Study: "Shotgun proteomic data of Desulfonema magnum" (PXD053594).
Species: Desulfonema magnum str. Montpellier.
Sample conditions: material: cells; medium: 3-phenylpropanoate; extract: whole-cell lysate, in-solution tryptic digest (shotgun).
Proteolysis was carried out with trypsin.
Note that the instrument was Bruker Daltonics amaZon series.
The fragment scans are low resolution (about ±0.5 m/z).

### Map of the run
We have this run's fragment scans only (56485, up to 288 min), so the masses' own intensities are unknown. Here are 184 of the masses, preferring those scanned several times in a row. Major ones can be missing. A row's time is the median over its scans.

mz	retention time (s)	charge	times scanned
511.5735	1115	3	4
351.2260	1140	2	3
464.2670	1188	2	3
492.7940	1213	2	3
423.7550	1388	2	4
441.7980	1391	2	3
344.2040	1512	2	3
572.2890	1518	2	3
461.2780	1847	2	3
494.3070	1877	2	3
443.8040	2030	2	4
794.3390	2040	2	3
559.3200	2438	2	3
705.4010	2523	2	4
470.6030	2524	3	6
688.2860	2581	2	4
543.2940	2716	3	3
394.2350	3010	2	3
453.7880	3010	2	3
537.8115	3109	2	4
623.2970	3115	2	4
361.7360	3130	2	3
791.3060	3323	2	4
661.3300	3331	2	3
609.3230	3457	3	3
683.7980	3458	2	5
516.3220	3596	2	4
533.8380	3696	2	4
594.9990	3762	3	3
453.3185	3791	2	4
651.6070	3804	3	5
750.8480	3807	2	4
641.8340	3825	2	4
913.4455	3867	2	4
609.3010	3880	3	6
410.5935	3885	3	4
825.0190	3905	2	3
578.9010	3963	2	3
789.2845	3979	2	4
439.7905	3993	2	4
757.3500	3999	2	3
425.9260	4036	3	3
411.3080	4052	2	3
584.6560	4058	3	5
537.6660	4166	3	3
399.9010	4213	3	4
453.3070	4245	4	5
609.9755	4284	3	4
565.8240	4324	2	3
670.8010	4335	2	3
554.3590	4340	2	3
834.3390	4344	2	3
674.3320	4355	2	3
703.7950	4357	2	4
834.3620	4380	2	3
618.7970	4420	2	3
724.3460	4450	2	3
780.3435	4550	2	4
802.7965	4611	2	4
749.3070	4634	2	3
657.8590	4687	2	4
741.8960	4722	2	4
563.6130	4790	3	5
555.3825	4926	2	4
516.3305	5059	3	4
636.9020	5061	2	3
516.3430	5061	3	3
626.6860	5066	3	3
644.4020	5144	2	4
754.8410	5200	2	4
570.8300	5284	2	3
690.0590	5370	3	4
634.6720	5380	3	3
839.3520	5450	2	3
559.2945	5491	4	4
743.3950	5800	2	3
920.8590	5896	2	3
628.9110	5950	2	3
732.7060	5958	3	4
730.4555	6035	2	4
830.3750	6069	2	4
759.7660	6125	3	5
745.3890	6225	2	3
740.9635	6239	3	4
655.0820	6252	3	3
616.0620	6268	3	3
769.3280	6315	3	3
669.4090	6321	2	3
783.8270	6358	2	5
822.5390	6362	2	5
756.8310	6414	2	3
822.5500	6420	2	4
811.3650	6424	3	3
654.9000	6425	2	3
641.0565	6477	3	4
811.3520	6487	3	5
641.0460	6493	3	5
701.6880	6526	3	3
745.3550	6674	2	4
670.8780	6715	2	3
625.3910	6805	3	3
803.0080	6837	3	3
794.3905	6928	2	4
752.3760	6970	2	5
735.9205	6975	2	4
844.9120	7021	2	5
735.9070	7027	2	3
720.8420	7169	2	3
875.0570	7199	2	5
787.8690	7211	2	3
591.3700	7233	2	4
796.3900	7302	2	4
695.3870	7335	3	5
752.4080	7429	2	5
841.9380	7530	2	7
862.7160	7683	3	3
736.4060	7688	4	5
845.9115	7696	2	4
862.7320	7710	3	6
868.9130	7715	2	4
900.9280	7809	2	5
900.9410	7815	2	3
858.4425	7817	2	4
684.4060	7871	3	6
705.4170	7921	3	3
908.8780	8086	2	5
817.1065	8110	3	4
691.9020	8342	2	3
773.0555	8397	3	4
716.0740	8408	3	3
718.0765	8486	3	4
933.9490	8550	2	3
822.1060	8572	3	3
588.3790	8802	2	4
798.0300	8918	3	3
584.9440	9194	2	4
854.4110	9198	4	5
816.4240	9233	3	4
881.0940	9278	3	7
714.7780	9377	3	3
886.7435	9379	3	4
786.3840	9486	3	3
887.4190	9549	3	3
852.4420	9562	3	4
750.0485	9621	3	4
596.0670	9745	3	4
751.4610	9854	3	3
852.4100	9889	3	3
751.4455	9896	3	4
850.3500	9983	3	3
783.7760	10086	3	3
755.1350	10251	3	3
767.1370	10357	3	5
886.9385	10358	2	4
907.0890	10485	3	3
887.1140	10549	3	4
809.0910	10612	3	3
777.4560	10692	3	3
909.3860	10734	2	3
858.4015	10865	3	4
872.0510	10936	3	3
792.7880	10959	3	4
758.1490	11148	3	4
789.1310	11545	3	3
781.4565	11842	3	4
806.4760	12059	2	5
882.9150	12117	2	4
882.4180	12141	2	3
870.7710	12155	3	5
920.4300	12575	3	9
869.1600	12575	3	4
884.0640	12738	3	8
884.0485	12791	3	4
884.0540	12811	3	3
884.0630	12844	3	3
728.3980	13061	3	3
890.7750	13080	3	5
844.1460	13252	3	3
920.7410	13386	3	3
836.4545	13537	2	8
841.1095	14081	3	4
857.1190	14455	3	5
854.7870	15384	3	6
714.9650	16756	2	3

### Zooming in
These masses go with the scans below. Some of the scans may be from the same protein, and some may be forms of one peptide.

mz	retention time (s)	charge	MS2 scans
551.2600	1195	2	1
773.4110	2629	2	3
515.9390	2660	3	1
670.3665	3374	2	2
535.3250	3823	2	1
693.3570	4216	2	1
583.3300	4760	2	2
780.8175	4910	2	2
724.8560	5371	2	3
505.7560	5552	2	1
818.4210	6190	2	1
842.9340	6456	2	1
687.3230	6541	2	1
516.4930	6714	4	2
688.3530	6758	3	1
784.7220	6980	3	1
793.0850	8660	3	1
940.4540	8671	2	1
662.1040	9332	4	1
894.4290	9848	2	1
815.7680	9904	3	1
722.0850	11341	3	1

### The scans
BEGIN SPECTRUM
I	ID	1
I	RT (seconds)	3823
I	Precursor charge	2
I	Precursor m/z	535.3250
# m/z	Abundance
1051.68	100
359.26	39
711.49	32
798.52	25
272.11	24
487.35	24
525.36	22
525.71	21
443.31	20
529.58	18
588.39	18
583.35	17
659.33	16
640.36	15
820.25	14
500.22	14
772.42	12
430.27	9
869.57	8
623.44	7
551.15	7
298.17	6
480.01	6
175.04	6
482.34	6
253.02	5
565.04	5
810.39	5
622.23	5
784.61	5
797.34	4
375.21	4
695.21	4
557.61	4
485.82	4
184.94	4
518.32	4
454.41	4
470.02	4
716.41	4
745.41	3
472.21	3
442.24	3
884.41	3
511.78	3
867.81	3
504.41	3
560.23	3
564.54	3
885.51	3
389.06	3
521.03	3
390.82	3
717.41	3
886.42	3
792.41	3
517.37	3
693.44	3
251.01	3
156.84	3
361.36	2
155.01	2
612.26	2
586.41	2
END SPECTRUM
Fragment matches: 175.04: y1 +R; 272.11: y2 +P; 359.26: y3 +S; 430.27: y4 +A; 487.35: y5 +G; 588.39: y6 +T; 659.33: y7 +A; 772.42: y8 +I; 443.31: y9++ +I; 500.22: y10++ +I; 298.17: b3 +AII; 482.34: b5 +IA; 583.35: b6 +T; 640.36: b7 +G; 711.49: b8 +A; 798.52: b9 +S; 693.44: b8-H2O
Interpretation: AIIIATGASPR - near certain, 99%
From: Thioredoxin reductase (trxB, A0A975BGA6)

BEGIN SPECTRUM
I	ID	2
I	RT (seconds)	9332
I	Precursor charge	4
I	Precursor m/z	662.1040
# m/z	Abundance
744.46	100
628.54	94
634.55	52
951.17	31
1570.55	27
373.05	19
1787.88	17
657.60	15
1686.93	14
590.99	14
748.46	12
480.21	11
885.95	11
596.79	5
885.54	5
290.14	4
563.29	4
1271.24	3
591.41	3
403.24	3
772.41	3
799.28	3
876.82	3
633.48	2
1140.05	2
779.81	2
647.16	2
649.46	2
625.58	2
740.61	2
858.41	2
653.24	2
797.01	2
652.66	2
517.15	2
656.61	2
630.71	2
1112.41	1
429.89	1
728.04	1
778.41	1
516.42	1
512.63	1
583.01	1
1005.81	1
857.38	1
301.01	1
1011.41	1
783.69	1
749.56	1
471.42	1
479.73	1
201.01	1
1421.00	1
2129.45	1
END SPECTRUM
Fragment matches: 290.14: y2 +DR; 403.24: y3 +L; 744.46: y6 +PMI; 373.05: y6++; 480.21: y8++ +TI; 858.41: y22+++; 1686.93: b15; 563.29: b15+++; 1787.88: b16 +T; 596.79: b16+++; 951.17: b17++ +I; 634.55: b17+++; 748.46: b20+++ +PMI; 649.46: y11-H2O++; 885.54: b16-H2O++; 628.54: b17-H2O+++; 590.99: b16-H2O+++ or b16-NH3+++; 657.60: precursor-H2O++++
Interpretation: AKEYIDKGDLVPDEITIPMILDR with an M+1 precursor - very likely, 90%
From: Adenylate kinase (adk, A0A975BKU8)

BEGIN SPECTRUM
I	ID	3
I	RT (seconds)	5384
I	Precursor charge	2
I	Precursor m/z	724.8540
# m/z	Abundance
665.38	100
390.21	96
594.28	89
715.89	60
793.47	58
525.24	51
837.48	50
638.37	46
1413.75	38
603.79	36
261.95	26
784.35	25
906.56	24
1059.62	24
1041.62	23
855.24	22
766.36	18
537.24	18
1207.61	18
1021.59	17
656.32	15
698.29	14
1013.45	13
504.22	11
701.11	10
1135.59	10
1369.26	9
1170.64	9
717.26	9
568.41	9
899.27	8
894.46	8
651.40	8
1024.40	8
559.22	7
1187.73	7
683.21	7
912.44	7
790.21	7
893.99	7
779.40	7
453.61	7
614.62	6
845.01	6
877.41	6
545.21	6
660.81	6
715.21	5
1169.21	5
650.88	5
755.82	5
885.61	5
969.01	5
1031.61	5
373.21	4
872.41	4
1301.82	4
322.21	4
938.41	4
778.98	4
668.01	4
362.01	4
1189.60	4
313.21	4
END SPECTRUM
Fragment matches: 261.95: y2 +SR; 390.21: y4 +GA; 537.24: y5 +F; 594.28: y6 +G; 665.38: y7 +A; 793.47: y8 +Q; 906.56: y9 +L; 1021.59: y10 +D; 1135.59: y11 +N; 568.41: y11++; 603.79: y12++ +A; 656.32: b6; 784.35: b7 +Q; 855.24: b8 +A; 912.44: b9 +G; 1059.62: b10 +F; 1187.73: b12 +GA; 373.21: y4-NH3; 1189.60: y12-NH3; 1301.82: y13-H2O; 525.24: b5-H2O; 638.37: b6-H2O; 766.36: b7-H2O; 837.48: b8-H2O; 894.46: b9-H2O; 1041.62: b10-H2O; 1170.64: b12-NH3; 1031.61: a10; 715.89: precursor-H2O++
Interpretation: ELANDLQAGFGASR - near certain, 99%
From: Electron transfer flavoprotein subunit alpha (BamP, A0A975BSN3)

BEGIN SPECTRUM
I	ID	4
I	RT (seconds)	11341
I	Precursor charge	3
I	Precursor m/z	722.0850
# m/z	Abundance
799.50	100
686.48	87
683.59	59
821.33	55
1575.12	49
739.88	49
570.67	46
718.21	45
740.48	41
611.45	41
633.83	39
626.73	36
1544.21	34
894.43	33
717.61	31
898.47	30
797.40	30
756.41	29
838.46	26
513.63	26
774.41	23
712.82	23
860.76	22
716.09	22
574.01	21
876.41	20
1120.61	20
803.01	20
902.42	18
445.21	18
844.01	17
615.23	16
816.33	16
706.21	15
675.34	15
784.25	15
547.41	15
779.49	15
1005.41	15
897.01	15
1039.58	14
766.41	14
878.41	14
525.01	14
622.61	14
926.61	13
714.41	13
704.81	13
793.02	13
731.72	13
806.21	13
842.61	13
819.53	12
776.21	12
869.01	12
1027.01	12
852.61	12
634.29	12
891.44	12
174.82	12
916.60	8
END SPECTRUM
Fragment matches: 799.50: y6; 683.59: b12++; 513.63: b9++ or y8++; 570.67: y9++ or b10++; 626.73: b11++ or y10++; 797.40: y13++ or b14++; 894.43: b8-H2O or y7-H2O; 716.09: precursor-H2O+++
Interpretation: ALTERLNNINIIVQRLQR - very likely, 90%
From: Aspartate 1-decarboxylase (panP, A0A975BNP0)

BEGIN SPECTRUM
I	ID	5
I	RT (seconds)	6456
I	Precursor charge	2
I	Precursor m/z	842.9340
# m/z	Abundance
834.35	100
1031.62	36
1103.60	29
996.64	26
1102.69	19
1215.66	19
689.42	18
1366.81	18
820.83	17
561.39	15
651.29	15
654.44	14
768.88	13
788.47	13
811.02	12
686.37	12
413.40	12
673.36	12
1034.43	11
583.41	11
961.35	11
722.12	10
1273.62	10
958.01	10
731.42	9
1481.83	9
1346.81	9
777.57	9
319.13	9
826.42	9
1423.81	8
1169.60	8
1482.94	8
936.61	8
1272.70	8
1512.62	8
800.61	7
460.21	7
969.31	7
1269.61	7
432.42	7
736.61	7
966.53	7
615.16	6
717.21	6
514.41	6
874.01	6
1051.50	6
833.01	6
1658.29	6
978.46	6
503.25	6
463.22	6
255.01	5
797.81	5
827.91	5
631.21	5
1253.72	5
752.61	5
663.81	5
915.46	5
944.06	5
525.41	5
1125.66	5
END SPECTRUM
Fragment matches: 319.13: y3 +DGK; 432.42: y4 +I; 561.39: y5 +E; 689.42: y6 +Q; 788.47: y7 +V; 1031.62: y9 +DQ; 1102.69: y10 +A; 1215.66: y11 +L; 1272.70: y12 +G; 686.37: y13++ +V; 722.12: y14++ +A; 413.40: b4; 583.41: b6 +GL; 654.44: b7 +A; 996.64: b10 +DQV; 1253.72: b12 +QE; 1366.81: b13 +I; 1481.83: b14 +D; 777.57: y15-H2O++; 978.46: b10-H2O; 834.35: precursor-H2O++; 1482.94: b14 isotope
Interpretation: IEAVGLADQVQEIDGK - near certain, 99%
From: Uncharacterized protein (dnm_066050, A0A975BS28)

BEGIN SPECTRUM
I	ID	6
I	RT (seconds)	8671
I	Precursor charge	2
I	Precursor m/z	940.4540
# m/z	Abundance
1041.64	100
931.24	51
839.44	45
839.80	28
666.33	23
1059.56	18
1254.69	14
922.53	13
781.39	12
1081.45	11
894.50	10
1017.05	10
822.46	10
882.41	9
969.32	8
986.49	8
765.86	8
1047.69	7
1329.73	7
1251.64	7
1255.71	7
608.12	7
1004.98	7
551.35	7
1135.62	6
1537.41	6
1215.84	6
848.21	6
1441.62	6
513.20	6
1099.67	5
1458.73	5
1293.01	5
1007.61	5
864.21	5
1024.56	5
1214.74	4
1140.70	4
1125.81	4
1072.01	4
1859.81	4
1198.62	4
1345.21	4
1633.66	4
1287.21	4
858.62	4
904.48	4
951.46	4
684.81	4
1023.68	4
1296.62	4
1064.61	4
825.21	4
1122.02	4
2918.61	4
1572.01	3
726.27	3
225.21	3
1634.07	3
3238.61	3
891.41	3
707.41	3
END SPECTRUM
Fragment matches: 551.35: y4; 666.33: y5 +D; 781.39: y6 +D; 894.50: y7 +L; 1041.64: y8 +F; 1140.70: y9 +V; 1254.69: y10 +N; 765.86: y12++ +YI; 839.80: y13++ +F; 513.20: b4; 839.44: b7 +INV; 986.49: b8 +F; 1099.67: b9 +L; 1214.74: b10 +D; 1329.73: b11 +D; 1458.73: b12 +E; 1023.68: y8-H2O; 1024.56: y8-NH3; 822.46: b7-NH3; 1081.45: b9-H2O; 1441.62: b12-NH3; 931.24: precursor-H2O++; 1255.71: y10 isotope
Interpretation: SDFYINVFLDDEKFK - near certain, 99%
From: Uncharacterized protein (dnm_066050, A0A975BS28)

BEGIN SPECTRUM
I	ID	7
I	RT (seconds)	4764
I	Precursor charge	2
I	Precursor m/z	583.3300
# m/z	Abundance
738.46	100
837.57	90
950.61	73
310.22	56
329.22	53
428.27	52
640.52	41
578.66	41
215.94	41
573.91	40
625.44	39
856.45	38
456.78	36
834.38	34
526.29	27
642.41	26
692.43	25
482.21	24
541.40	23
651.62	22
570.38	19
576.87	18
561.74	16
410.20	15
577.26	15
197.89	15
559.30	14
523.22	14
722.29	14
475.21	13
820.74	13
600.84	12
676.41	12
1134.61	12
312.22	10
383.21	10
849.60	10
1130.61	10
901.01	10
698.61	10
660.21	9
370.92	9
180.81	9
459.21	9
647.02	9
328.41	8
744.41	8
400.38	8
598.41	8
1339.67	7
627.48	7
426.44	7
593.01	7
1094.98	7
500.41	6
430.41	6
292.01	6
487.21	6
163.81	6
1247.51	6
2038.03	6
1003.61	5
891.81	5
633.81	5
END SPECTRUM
Fragment matches: 310.22: y2 +YK; 526.29: y4 +TD; 625.44: y5 +V; 738.46: y6 +I; 837.57: y7 +V; 950.61: y8 +I; 329.22: b3 +SQI; 428.27: b4 +V; 541.40: b5 +I; 640.52: b6 +V; 856.45: b8 +TD; 312.22: b3-NH3; 410.20: b4-H2O; 523.22: b5-H2O; 400.38: a4; 573.91: precursor-H2O++
Interpretation: SQIVIVTDYK - near certain, 99%
From: Large ribosomal subunit protein uL10 (rplJ, A0A975BHY6)

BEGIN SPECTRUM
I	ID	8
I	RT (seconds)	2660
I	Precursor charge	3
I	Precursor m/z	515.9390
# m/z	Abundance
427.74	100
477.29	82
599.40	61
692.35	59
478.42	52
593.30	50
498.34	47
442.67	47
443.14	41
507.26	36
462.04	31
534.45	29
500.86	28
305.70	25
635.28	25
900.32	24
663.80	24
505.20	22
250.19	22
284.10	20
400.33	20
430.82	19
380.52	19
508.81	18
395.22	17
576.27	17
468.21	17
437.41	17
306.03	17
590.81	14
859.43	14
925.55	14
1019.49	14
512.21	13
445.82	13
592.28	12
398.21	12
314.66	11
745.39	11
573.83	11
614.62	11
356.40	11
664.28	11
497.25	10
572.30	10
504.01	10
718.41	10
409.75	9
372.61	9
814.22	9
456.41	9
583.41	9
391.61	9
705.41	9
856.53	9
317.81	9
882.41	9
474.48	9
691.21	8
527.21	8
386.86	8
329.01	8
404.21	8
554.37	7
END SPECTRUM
Fragment matches: 400.33: y3 +KPR; 427.74: y7++; 477.29: y8++ +V; 599.40: y10++ +ED; 663.80: y11++ +K; 442.67: y11+++; 462.04: y12+++ +G; 593.30: b5; 395.22: b7++ +VP; 573.83: b10++ +EEV; 576.27: b5-NH3; 692.35: b6 or y12++
Interpretation: YGKEDVPEEVKPR - near certain, 99%
From: Pyruvate carboxylase subunit B, PycB-like (dnm_059070, A0A975GQF6)

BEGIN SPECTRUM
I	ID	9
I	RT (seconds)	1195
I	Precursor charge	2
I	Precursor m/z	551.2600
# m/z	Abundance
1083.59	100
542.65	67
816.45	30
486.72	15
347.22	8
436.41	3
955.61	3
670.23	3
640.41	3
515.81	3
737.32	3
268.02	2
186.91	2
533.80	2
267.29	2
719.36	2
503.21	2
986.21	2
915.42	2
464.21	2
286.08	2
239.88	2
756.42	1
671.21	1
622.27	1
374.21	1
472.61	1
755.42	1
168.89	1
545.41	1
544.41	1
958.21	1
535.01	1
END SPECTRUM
Fragment matches: 347.22: y3 +AEK; 816.45: y7; 486.72: y9++ +GV; 186.91: b2 +EG; 640.41: b6; 268.02: b3-H2O; 737.32: b7-H2O; 542.65: precursor-H2O++
Interpretation: EGVPKEDAEK - near certain, 99%
From: Large ribosomal subunit protein bL12 (rplL, A0A975GL12)

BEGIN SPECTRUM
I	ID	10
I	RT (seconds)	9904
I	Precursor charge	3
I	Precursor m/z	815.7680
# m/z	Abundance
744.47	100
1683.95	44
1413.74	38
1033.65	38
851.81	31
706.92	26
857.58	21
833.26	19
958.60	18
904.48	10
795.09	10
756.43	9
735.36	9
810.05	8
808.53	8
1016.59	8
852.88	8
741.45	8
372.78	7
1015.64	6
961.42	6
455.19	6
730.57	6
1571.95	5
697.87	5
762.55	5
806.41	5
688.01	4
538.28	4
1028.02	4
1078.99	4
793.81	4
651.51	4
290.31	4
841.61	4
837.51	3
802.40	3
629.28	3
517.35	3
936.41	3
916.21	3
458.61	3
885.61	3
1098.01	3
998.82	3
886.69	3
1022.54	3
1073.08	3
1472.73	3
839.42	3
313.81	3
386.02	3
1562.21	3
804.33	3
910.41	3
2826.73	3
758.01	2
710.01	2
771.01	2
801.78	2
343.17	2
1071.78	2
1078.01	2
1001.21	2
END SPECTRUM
Fragment matches: 290.31: y2 +DR; 744.47: y6; 372.78: y6++; 857.58: y7 +I; 958.60: y8 +T; 1071.78: y9 +I; 706.92: y12++ +PDE; 756.43: y13++ +V; 1033.65: b9; 517.35: b9++; 688.01: b12++ +PDE; 795.09: b14++ +IT; 851.81: b15++ +I; 1078.99: b19++; 629.28: y5-H2O; 839.42: y7-H2O; 697.87: y12-H2O++; 1015.64: b9-H2O; 1016.59: b9-NH3; 735.36: b13-H2O++; 1683.95: b15-H2O; 810.05: precursor-H2O+++
Interpretation: EYIDKGDLVPDEITIPMILDR - very likely, 90%
From: Adenylate kinase (adk, A0A975BKU8)

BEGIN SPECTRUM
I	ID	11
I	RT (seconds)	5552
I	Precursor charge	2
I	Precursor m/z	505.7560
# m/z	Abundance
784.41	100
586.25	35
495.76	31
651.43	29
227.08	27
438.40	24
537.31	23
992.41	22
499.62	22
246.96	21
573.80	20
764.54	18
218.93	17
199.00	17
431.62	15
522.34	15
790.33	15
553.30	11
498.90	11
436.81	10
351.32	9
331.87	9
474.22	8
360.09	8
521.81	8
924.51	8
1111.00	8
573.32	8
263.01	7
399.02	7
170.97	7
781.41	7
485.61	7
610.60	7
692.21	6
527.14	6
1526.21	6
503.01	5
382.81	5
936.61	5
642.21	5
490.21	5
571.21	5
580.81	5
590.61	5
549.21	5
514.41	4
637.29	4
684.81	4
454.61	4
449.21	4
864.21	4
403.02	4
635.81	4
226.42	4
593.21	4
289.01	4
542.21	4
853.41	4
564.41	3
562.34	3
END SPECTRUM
Fragment matches: 351.32: y3 +GFK; 438.40: y4 +S; 537.31: y5 +V; 651.43: y6 +N; 764.54: y7 +I; 382.81: y7++; 246.96: b2 +DM; 360.09: b3 +I; 474.22: b4 +N; 573.32: b5 +V; 642.21: b6-H2O; 218.93: a2
Interpretation: DMINVSGFK - very likely, 95%
From: Long-chain-fatty-acid--CoA ligase (fadD1, A0A975BR31)

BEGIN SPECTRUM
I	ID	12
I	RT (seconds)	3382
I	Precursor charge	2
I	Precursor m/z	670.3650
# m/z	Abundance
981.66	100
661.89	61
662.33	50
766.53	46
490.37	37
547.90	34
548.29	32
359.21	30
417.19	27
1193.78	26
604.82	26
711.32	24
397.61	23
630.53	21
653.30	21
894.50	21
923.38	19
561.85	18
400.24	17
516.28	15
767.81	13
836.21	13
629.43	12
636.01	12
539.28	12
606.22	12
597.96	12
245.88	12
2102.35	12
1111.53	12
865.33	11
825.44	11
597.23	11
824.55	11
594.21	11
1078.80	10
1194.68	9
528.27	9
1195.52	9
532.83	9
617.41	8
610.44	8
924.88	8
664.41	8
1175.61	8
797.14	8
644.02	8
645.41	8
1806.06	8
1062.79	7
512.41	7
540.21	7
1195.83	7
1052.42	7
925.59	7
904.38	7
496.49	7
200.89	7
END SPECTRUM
Fragment matches: 417.19: y4; 516.28: y5 +V; 629.43: y6 +I; 766.53: y7 +H; 894.50: y8 +Q; 981.66: y9 +S; 547.90: y10++ +I; 604.82: y11++ +N; 245.88: b2 +MN; 359.21: b3 +I; 711.32: b6 +SQH; 824.55: b7 +I; 923.38: b8 +V; 561.85: b10++ +QA; 1193.78: b11 +A; 597.23: b11++; 400.24: y4-NH3; 1175.61: b11-H2O; 662.33: precursor-NH3++; 1194.68: b11 isotope
Interpretation: MNISQHIVQAAK - near certain, 99%
From: Long-chain-fatty-acid--CoA ligase (fadD1, A0A975BR31)

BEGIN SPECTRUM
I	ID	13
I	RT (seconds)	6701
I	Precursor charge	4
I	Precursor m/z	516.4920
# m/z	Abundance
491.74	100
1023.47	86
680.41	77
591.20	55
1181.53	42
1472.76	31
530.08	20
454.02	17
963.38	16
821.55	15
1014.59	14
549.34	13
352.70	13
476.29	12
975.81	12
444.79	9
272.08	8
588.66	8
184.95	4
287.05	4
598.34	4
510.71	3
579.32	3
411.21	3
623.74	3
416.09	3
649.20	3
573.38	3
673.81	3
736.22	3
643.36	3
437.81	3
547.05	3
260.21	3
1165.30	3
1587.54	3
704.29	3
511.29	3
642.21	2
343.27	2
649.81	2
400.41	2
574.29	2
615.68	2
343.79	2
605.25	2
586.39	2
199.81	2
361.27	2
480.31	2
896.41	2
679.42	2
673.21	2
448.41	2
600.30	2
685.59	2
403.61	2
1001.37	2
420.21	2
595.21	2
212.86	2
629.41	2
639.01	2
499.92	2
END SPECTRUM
Fragment matches: 272.08: y2 +PR; 476.29: y4 +GF; 591.20: y5 +D; 704.29: y6 +L; 352.70: y6++; 588.66: y10++; 975.81: y16++; 600.30: b5; 444.79: b7++ +C(cam)K; 623.74: b10++ +DGW; 680.41: b11++ +L; 454.02: b11+++; 1472.76: b12 +L; 491.74: b12+++; 1587.54: b13 +D; 530.08: b13+++; 549.34: b14+++ +G; 896.41: b15++ +F; 573.38: y5-H2O; 579.32: y10-H2O++; 643.36: y11-H2O++
Interpretation: LKQDDC(cam)KDGWLLDGFPR - near certain, 99%
From: Adenylate kinase (adk, A0A975BKU8)

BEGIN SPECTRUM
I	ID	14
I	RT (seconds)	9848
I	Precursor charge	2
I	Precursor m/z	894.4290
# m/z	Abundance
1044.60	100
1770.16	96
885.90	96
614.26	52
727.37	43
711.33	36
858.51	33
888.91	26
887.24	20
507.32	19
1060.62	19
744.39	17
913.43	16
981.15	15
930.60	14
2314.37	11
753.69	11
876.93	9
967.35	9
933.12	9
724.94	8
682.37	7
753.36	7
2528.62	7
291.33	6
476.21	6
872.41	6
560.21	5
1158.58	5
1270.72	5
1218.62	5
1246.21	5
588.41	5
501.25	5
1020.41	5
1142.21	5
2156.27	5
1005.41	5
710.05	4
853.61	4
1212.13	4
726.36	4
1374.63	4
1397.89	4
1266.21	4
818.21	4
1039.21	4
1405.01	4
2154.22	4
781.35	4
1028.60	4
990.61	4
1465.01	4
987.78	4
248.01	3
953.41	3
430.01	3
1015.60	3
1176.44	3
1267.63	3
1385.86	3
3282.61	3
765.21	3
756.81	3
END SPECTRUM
Fragment matches: 291.33: y3 +SGK; 507.32: y5 +SE; 711.33: y7 +GF; 858.51: y8 +F; 430.01: y8++; 1044.60: y9 +W; 1270.72: y11 +LI; 744.39: b7; 930.60: b8 +W; 501.25: b5-NH3; 614.26: b6-NH3; 726.36: b7-H2O; 727.37: b7-NH3; 913.43: b8-NH3; 1060.62: b9-NH3; 885.90: precursor-H2O++
Interpretation: QFGANLIWFGFSESGK - very likely, 90%
From: Electron transfer flavoprotein subunit alpha (BamP, A0A975BSN3)

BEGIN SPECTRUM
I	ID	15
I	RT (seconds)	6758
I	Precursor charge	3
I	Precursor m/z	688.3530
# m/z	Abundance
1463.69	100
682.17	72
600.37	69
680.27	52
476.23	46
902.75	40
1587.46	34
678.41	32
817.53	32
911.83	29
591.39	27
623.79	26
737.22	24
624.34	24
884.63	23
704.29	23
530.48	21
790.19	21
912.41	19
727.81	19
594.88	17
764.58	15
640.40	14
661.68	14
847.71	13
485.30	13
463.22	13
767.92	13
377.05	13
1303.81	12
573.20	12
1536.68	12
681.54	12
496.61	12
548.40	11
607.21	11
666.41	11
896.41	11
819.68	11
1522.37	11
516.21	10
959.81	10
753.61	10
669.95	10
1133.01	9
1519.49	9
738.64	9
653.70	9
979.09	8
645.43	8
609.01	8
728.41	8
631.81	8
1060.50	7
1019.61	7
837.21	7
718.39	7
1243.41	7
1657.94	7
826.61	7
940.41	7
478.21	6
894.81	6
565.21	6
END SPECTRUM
Same neutral mass as scan 13, in a different charge state. Shared peaks include scan 13's b5, b10++, b11++, b13, b15++, y4, y5 and y6.
Fragment matches: 476.23: y4; 591.39: y5 +D; 704.29: y6 +L; 817.53: y7 +L; 1303.81: y11; 1463.69: y12 +C(cam); 790.19: y13++ +D; 847.71: y14++ +D; 565.21: y14+++; 911.83: y15++ +Q; 485.30: b4; 600.37: b5 +D; 623.79: b10++; 680.27: b11++ +L; 737.22: b12++ +L; 1587.46: b13 +D; 896.41: b15++ +GF; 573.20: y5-H2O; 727.81: b12-H2O++; 682.17: precursor-H2O+++
Interpretation: LKQDDC(cam)KDGWLLDGFPR - near certain, 99%
From: Adenylate kinase (adk, A0A975BKU8)

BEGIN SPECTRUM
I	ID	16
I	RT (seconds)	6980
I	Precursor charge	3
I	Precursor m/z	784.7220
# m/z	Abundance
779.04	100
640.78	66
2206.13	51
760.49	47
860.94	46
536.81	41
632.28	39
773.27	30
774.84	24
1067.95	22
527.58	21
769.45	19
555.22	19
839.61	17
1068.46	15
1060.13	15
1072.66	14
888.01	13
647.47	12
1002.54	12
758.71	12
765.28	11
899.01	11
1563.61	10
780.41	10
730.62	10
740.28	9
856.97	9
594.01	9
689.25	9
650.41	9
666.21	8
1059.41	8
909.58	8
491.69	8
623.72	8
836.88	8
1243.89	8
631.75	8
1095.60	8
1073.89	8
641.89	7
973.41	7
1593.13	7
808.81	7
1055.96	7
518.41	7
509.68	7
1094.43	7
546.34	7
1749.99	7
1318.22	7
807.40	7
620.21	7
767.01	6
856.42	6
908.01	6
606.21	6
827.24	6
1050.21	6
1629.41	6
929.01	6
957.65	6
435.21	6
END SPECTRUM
Fragment matches: 632.28: y5; 1072.66: y9; 536.81: y9++; 594.01: y10++ +N; 1243.89: y11 +G; 491.69: b9++; 555.22: b10++ +Q; 640.78: b12++ +GN; 689.25: b13++ +P; 740.28: b14++ +T; 860.94: b16++ +LE; 1067.95: b19++ +DWI; 2206.13: b20 +A; 856.42: y7-H2O; 957.65: y8-H2O; 546.34: b10-H2O++; 909.58: b17-H2O++; 1059.41: b19-H2O++ or b19-NH3++; 779.04: precursor-H2O+++
Interpretation: HVLVC(cam)EGDAQGNPTLEDWIAK - near certain, 99%
From: Long-chain-fatty-acid--CoA ligase (fadD1, A0A975BR31)

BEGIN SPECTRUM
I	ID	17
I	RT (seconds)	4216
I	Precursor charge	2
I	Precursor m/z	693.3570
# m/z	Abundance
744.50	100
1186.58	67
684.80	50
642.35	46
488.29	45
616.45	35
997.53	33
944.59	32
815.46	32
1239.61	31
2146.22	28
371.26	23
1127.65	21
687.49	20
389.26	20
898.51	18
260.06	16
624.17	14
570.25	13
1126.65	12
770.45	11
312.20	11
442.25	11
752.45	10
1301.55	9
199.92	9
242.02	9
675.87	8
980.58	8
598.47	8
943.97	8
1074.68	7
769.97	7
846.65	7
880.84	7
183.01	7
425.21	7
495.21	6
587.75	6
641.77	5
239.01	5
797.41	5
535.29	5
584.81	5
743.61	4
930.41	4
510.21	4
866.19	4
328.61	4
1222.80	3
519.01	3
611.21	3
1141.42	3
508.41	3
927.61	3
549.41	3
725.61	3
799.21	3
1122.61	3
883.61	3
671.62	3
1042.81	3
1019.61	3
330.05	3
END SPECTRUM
Fragment matches: 260.06: y2 +LK; 389.26: y3 +E; 488.29: y4 +V; 616.45: y5 +Q; 687.49: y6 +A; 744.50: y7 +G; 815.46: y8 +A; 944.59: y9 +E; 1186.58: y11 +LE; 442.25: b4; 642.35: b6 +EA; 770.45: b8 +GA; 898.51: b9 +Q; 997.53: b10 +V; 1126.65: b11 +E; 1239.61: b12 +L; 371.26: y3-H2O; 598.47: y5-H2O; 797.41: y8-H2O; 927.61: y9-NH3; 584.81: y11-H2O++; 183.01: b2-NH3; 425.21: b4-NH3; 752.45: b8-H2O; 980.58: b10-NH3; 684.80: precursor-H2O++
Interpretation: AQLEEAGAQVELK - near certain, 99%
From: Large ribosomal subunit protein bL12 (rplL, A0A975GL12)

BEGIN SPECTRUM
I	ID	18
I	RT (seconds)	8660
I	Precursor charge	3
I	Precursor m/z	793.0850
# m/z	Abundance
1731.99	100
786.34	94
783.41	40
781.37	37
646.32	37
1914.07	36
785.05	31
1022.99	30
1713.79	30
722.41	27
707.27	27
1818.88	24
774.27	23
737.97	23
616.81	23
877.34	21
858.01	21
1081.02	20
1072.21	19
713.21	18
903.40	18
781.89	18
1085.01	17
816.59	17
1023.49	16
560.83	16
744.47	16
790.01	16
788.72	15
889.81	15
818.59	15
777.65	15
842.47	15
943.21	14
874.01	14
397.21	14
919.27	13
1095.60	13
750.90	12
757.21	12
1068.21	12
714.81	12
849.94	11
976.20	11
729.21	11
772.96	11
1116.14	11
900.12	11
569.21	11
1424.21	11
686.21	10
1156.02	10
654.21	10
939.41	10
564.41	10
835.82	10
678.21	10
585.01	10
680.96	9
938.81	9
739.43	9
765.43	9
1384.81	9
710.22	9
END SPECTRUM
Fragment matches: 646.32: y6; 816.59: y8 +GI; 903.40: y9 +S; 750.90: y14++; 835.82: y16++ +AV; 900.12: y17++ +K; 1914.07: y18 +D; 1072.21: y20++ +DN; 707.27: b6; 877.34: b8 +AV; 616.81: b11++ +EIL; 680.96: b12++ +Q; 737.97: b13++ +N; 781.37: b14++ +S; 1731.99: b16 +GI; 1818.88: b17 +S; 1022.99: b19++ +IL; 1081.02: b20++ +D; 564.41: y11-H2O++; 1713.79: b16-H2O
Interpretation: FSDNDKAVEILQNSGISILDAK - near certain, 99%
From: ACT domain-containing protein (dnm_025920, A0A975BJN9)

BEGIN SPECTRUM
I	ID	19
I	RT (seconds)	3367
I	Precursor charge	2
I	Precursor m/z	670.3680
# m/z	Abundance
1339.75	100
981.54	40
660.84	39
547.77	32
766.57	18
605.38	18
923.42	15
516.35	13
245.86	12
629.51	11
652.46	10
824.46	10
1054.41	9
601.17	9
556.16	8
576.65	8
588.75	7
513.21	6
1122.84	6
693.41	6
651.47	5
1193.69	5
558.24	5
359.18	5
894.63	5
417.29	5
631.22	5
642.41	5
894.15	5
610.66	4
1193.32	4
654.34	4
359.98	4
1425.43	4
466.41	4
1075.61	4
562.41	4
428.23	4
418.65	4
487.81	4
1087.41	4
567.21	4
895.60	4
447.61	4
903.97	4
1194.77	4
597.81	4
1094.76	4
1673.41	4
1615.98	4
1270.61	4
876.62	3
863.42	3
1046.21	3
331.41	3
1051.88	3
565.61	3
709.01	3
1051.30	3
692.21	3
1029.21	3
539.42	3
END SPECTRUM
The same precursor as scan 12 and at about the same time. Recurring here: scan 12's b11, y4, y5, y6, y7, y8, y9 and y10++.
Fragment matches: 417.29: y4; 516.35: y5 +V; 629.51: y6 +I; 766.57: y7 +H; 894.63: y8 +Q; 981.54: y9 +S; 1094.76: y10 +I; 547.77: y10++; 245.86: b2 +MN; 359.18: b3 +I; 824.46: b7; 923.42: b8 +V; 1193.69: b11 +QAA; 876.62: y8-H2O; 428.23: b4-H2O; 556.16: b5-H2O; 693.41: b6-H2O; 331.41: a3; 1194.77: b11 isotope
Interpretation: MNISQHIVQAAK - near certain, 99%
From: Long-chain-fatty-acid--CoA ligase (fadD1, A0A975BR31)

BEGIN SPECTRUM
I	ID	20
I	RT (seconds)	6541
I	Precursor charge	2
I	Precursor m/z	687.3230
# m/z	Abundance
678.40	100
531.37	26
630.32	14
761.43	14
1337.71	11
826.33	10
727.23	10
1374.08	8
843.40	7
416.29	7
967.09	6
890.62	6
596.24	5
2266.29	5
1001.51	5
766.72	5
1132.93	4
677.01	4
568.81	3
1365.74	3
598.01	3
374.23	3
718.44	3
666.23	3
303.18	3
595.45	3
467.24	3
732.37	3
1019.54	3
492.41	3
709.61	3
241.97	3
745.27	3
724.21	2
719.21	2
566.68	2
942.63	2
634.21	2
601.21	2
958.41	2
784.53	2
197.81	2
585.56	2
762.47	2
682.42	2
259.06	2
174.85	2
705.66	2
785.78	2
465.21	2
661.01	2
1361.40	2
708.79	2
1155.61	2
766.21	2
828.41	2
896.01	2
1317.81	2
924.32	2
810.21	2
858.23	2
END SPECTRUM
Fragment matches: none made
Interpretation: unidentified

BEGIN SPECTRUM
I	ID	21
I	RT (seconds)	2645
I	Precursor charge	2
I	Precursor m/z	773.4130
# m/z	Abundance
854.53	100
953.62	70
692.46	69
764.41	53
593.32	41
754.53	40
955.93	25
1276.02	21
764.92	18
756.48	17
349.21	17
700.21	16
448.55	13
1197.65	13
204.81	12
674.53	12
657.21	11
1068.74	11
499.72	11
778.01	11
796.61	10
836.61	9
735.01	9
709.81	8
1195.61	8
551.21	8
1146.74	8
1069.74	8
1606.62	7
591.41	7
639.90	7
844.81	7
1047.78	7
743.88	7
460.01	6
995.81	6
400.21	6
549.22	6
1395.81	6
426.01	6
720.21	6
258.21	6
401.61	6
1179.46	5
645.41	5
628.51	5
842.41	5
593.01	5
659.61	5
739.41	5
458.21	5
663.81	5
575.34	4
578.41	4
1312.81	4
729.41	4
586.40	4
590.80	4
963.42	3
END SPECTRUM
Fragment matches: 400.21: y3 +KPR; 628.51: y5 +EV; 854.53: y7 +PE; 953.62: y8 +V; 1068.74: y9 +D; 1197.65: y10 +E; 349.21: b3 +YGK; 593.32: b5 +ED; 692.46: b6 +V; 1146.74: b10; 739.41: y6-H2O; 836.61: y7-H2O; 575.34: b5-H2O; 764.41: precursor-H2O++; 1069.74: y9 isotope
Interpretation: YGKEDVPEEVKPR - near certain, 99%
From: Pyruvate carboxylase subunit B, PycB-like (dnm_059070, A0A975GQF6)

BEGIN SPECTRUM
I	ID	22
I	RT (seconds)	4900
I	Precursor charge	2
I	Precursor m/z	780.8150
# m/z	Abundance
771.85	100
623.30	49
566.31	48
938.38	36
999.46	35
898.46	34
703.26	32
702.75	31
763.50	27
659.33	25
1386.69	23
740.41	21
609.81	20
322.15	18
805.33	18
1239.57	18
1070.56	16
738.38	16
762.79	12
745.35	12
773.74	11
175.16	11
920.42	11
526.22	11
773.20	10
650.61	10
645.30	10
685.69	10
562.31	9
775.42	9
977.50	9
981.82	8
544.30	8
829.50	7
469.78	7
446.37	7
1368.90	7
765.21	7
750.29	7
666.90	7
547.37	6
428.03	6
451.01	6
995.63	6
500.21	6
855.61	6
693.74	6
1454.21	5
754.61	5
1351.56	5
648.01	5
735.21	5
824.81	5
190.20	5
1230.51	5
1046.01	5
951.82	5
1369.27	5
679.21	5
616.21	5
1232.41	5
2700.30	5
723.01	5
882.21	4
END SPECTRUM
Fragment matches: 175.16: y1 +R; 322.15: y2 +F; 566.31: y4 +PF; 623.30: y5 +G; 738.38: y6 +D; 898.46: y7 +C(cam); 999.46: y8 +T; 500.21: y8++; 1070.56: y9 +A; 1230.51: y10 +C(cam); 659.33: y11++ +S; 703.26: y12++ +S; 562.31: b6; 938.38: b9 +TC(cam)D; 1239.57: b12 +GPF; 544.30: b6-H2O; 645.30: b7-H2O; 805.33: b8-H2O; 920.42: b9-H2O; 977.50: b10-H2O; 1386.69: b13 or y12-H2O; 771.85: precursor-H2O++
Interpretation: GVSSC(cam)ATC(cam)DGPFFR - near certain, 99%
From: Thioredoxin reductase (trxB, A0A975BGA6)

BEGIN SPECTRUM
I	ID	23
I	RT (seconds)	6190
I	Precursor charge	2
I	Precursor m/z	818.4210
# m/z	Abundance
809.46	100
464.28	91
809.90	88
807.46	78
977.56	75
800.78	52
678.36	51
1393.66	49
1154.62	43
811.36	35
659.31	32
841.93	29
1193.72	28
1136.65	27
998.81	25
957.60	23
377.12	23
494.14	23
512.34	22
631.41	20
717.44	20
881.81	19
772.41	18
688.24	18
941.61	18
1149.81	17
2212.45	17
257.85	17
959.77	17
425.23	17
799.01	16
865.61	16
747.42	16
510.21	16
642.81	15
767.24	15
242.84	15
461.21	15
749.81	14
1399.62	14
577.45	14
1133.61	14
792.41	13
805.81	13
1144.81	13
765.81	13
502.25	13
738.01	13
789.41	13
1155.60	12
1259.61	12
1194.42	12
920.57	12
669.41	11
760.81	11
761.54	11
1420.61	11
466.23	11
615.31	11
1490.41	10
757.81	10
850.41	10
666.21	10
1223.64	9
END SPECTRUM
Fragment matches: 377.12: y3 +TEK; 464.28: y4 +S; 577.45: y5 +I; 678.36: y6 +T; 807.46: y7 +E; 920.57: y8 +I; 977.56: y9 +G; 1193.72: y11 +SE; 1393.66: y13 +SL; 659.31: b6; 1259.61: b12; 789.41: y7-H2O; 425.23: b4-H2O; 512.34: b5-H2O; 811.36: b8-H2O; 1154.62: b11-H2O; 502.25: a5; 631.41: a6; 809.46: precursor-H2O++; 1155.60: b11-H2O isotope
Interpretation: IESLSEGIETISTEK - near certain, 99%
From: PocR domain-containing protein (dnm_049610, A0A975BPQ5)

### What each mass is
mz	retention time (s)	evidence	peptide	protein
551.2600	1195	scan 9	EGVPKEDAEK	rplL
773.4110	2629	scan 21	YGKEDVPEEVKPR	Pyruvate carboxylase subunit B, PycB-like (A0A975GQF6)
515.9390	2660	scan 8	YGKEDVPEEVKPR	Pyruvate carboxylase subunit B, PycB-like (A0A975GQF6)
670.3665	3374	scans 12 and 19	MNISQHIVQAAK	fadD1
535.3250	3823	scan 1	AIIIATGASPR	trxB
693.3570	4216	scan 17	AQLEEAGAQVELK	rplL
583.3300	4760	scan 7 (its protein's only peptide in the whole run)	SQIVIVTDYK	rplJ (rests on one peptide)
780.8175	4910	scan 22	GVSSC(cam)ATC(cam)DGPFFR	trxB
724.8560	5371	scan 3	ELANDLQAGFGASR	BamP
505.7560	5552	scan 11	DMINVSGFK	fadD1
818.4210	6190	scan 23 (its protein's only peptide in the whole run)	IESLSEGIETISTEK	PocR domain-containing protein (A0A975BPQ5) (rests on one peptide)
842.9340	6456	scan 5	IEAVGLADQVQEIDGK	Uncharacterized protein (A0A975BS28)
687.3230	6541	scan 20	unknown	-
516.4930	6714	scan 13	LKQDDC(cam)KDGWLLDGFPR	adk
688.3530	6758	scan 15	LKQDDC(cam)KDGWLLDGFPR	adk
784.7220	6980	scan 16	HVLVC(cam)EGDAQGNPTLEDWIAK	fadD1
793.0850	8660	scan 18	FSDNDKAVEILQNSGISILDAK	ACT domain-containing protein (A0A975BJN9)
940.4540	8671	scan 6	SDFYINVFLDDEKFK	Uncharacterized protein (A0A975BS28)
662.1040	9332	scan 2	AKEYIDKGDLVPDEITIPMILDR with an M+1 precursor	adk
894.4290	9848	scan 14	QFGANLIWFGFSESGK	BamP
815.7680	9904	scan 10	EYIDKGDLVPDEITIPMILDR	adk
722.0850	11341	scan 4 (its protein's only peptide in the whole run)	ALTERLNNINIIVQRLQR	panP (rests on one peptide)

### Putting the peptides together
- Scans 1 and 22: 2 peptides of Thioredoxin reductase (trxB, A0A975BGA6). These scans cover residues 107-117 and 131-144 of its 307 residues.
- Scans 2, 10, 13 and 15: 3 peptides of Adenylate kinase (adk, A0A975BKU8). These scans cover residues 49-88 of its 220 residues.
- Scans 3 and 14: 2 peptides of Electron transfer flavoprotein subunit alpha (BamP, A0A975BSN3). These scans cover residues 83-98 and 220-233 of its 319 residues.
- Scans 5 and 6: 2 peptides of Uncharacterized protein (dnm_066050, A0A975BS28). These scans cover residues 2-16 and 18-33 of its 110 residues.
- Scans 9 and 17: 2 peptides of Large ribosomal subunit protein bL12 (rplL, A0A975GL12). These scans cover residues 104-113 and 116-128 of its 128 residues.
- Scans 11, 12, 16 and 19: 3 peptides of Long-chain-fatty-acid--CoA ligase (fadD1, A0A975BR31). These scans cover residues 1-12, 122-142 and 399-407 of its 500 residues.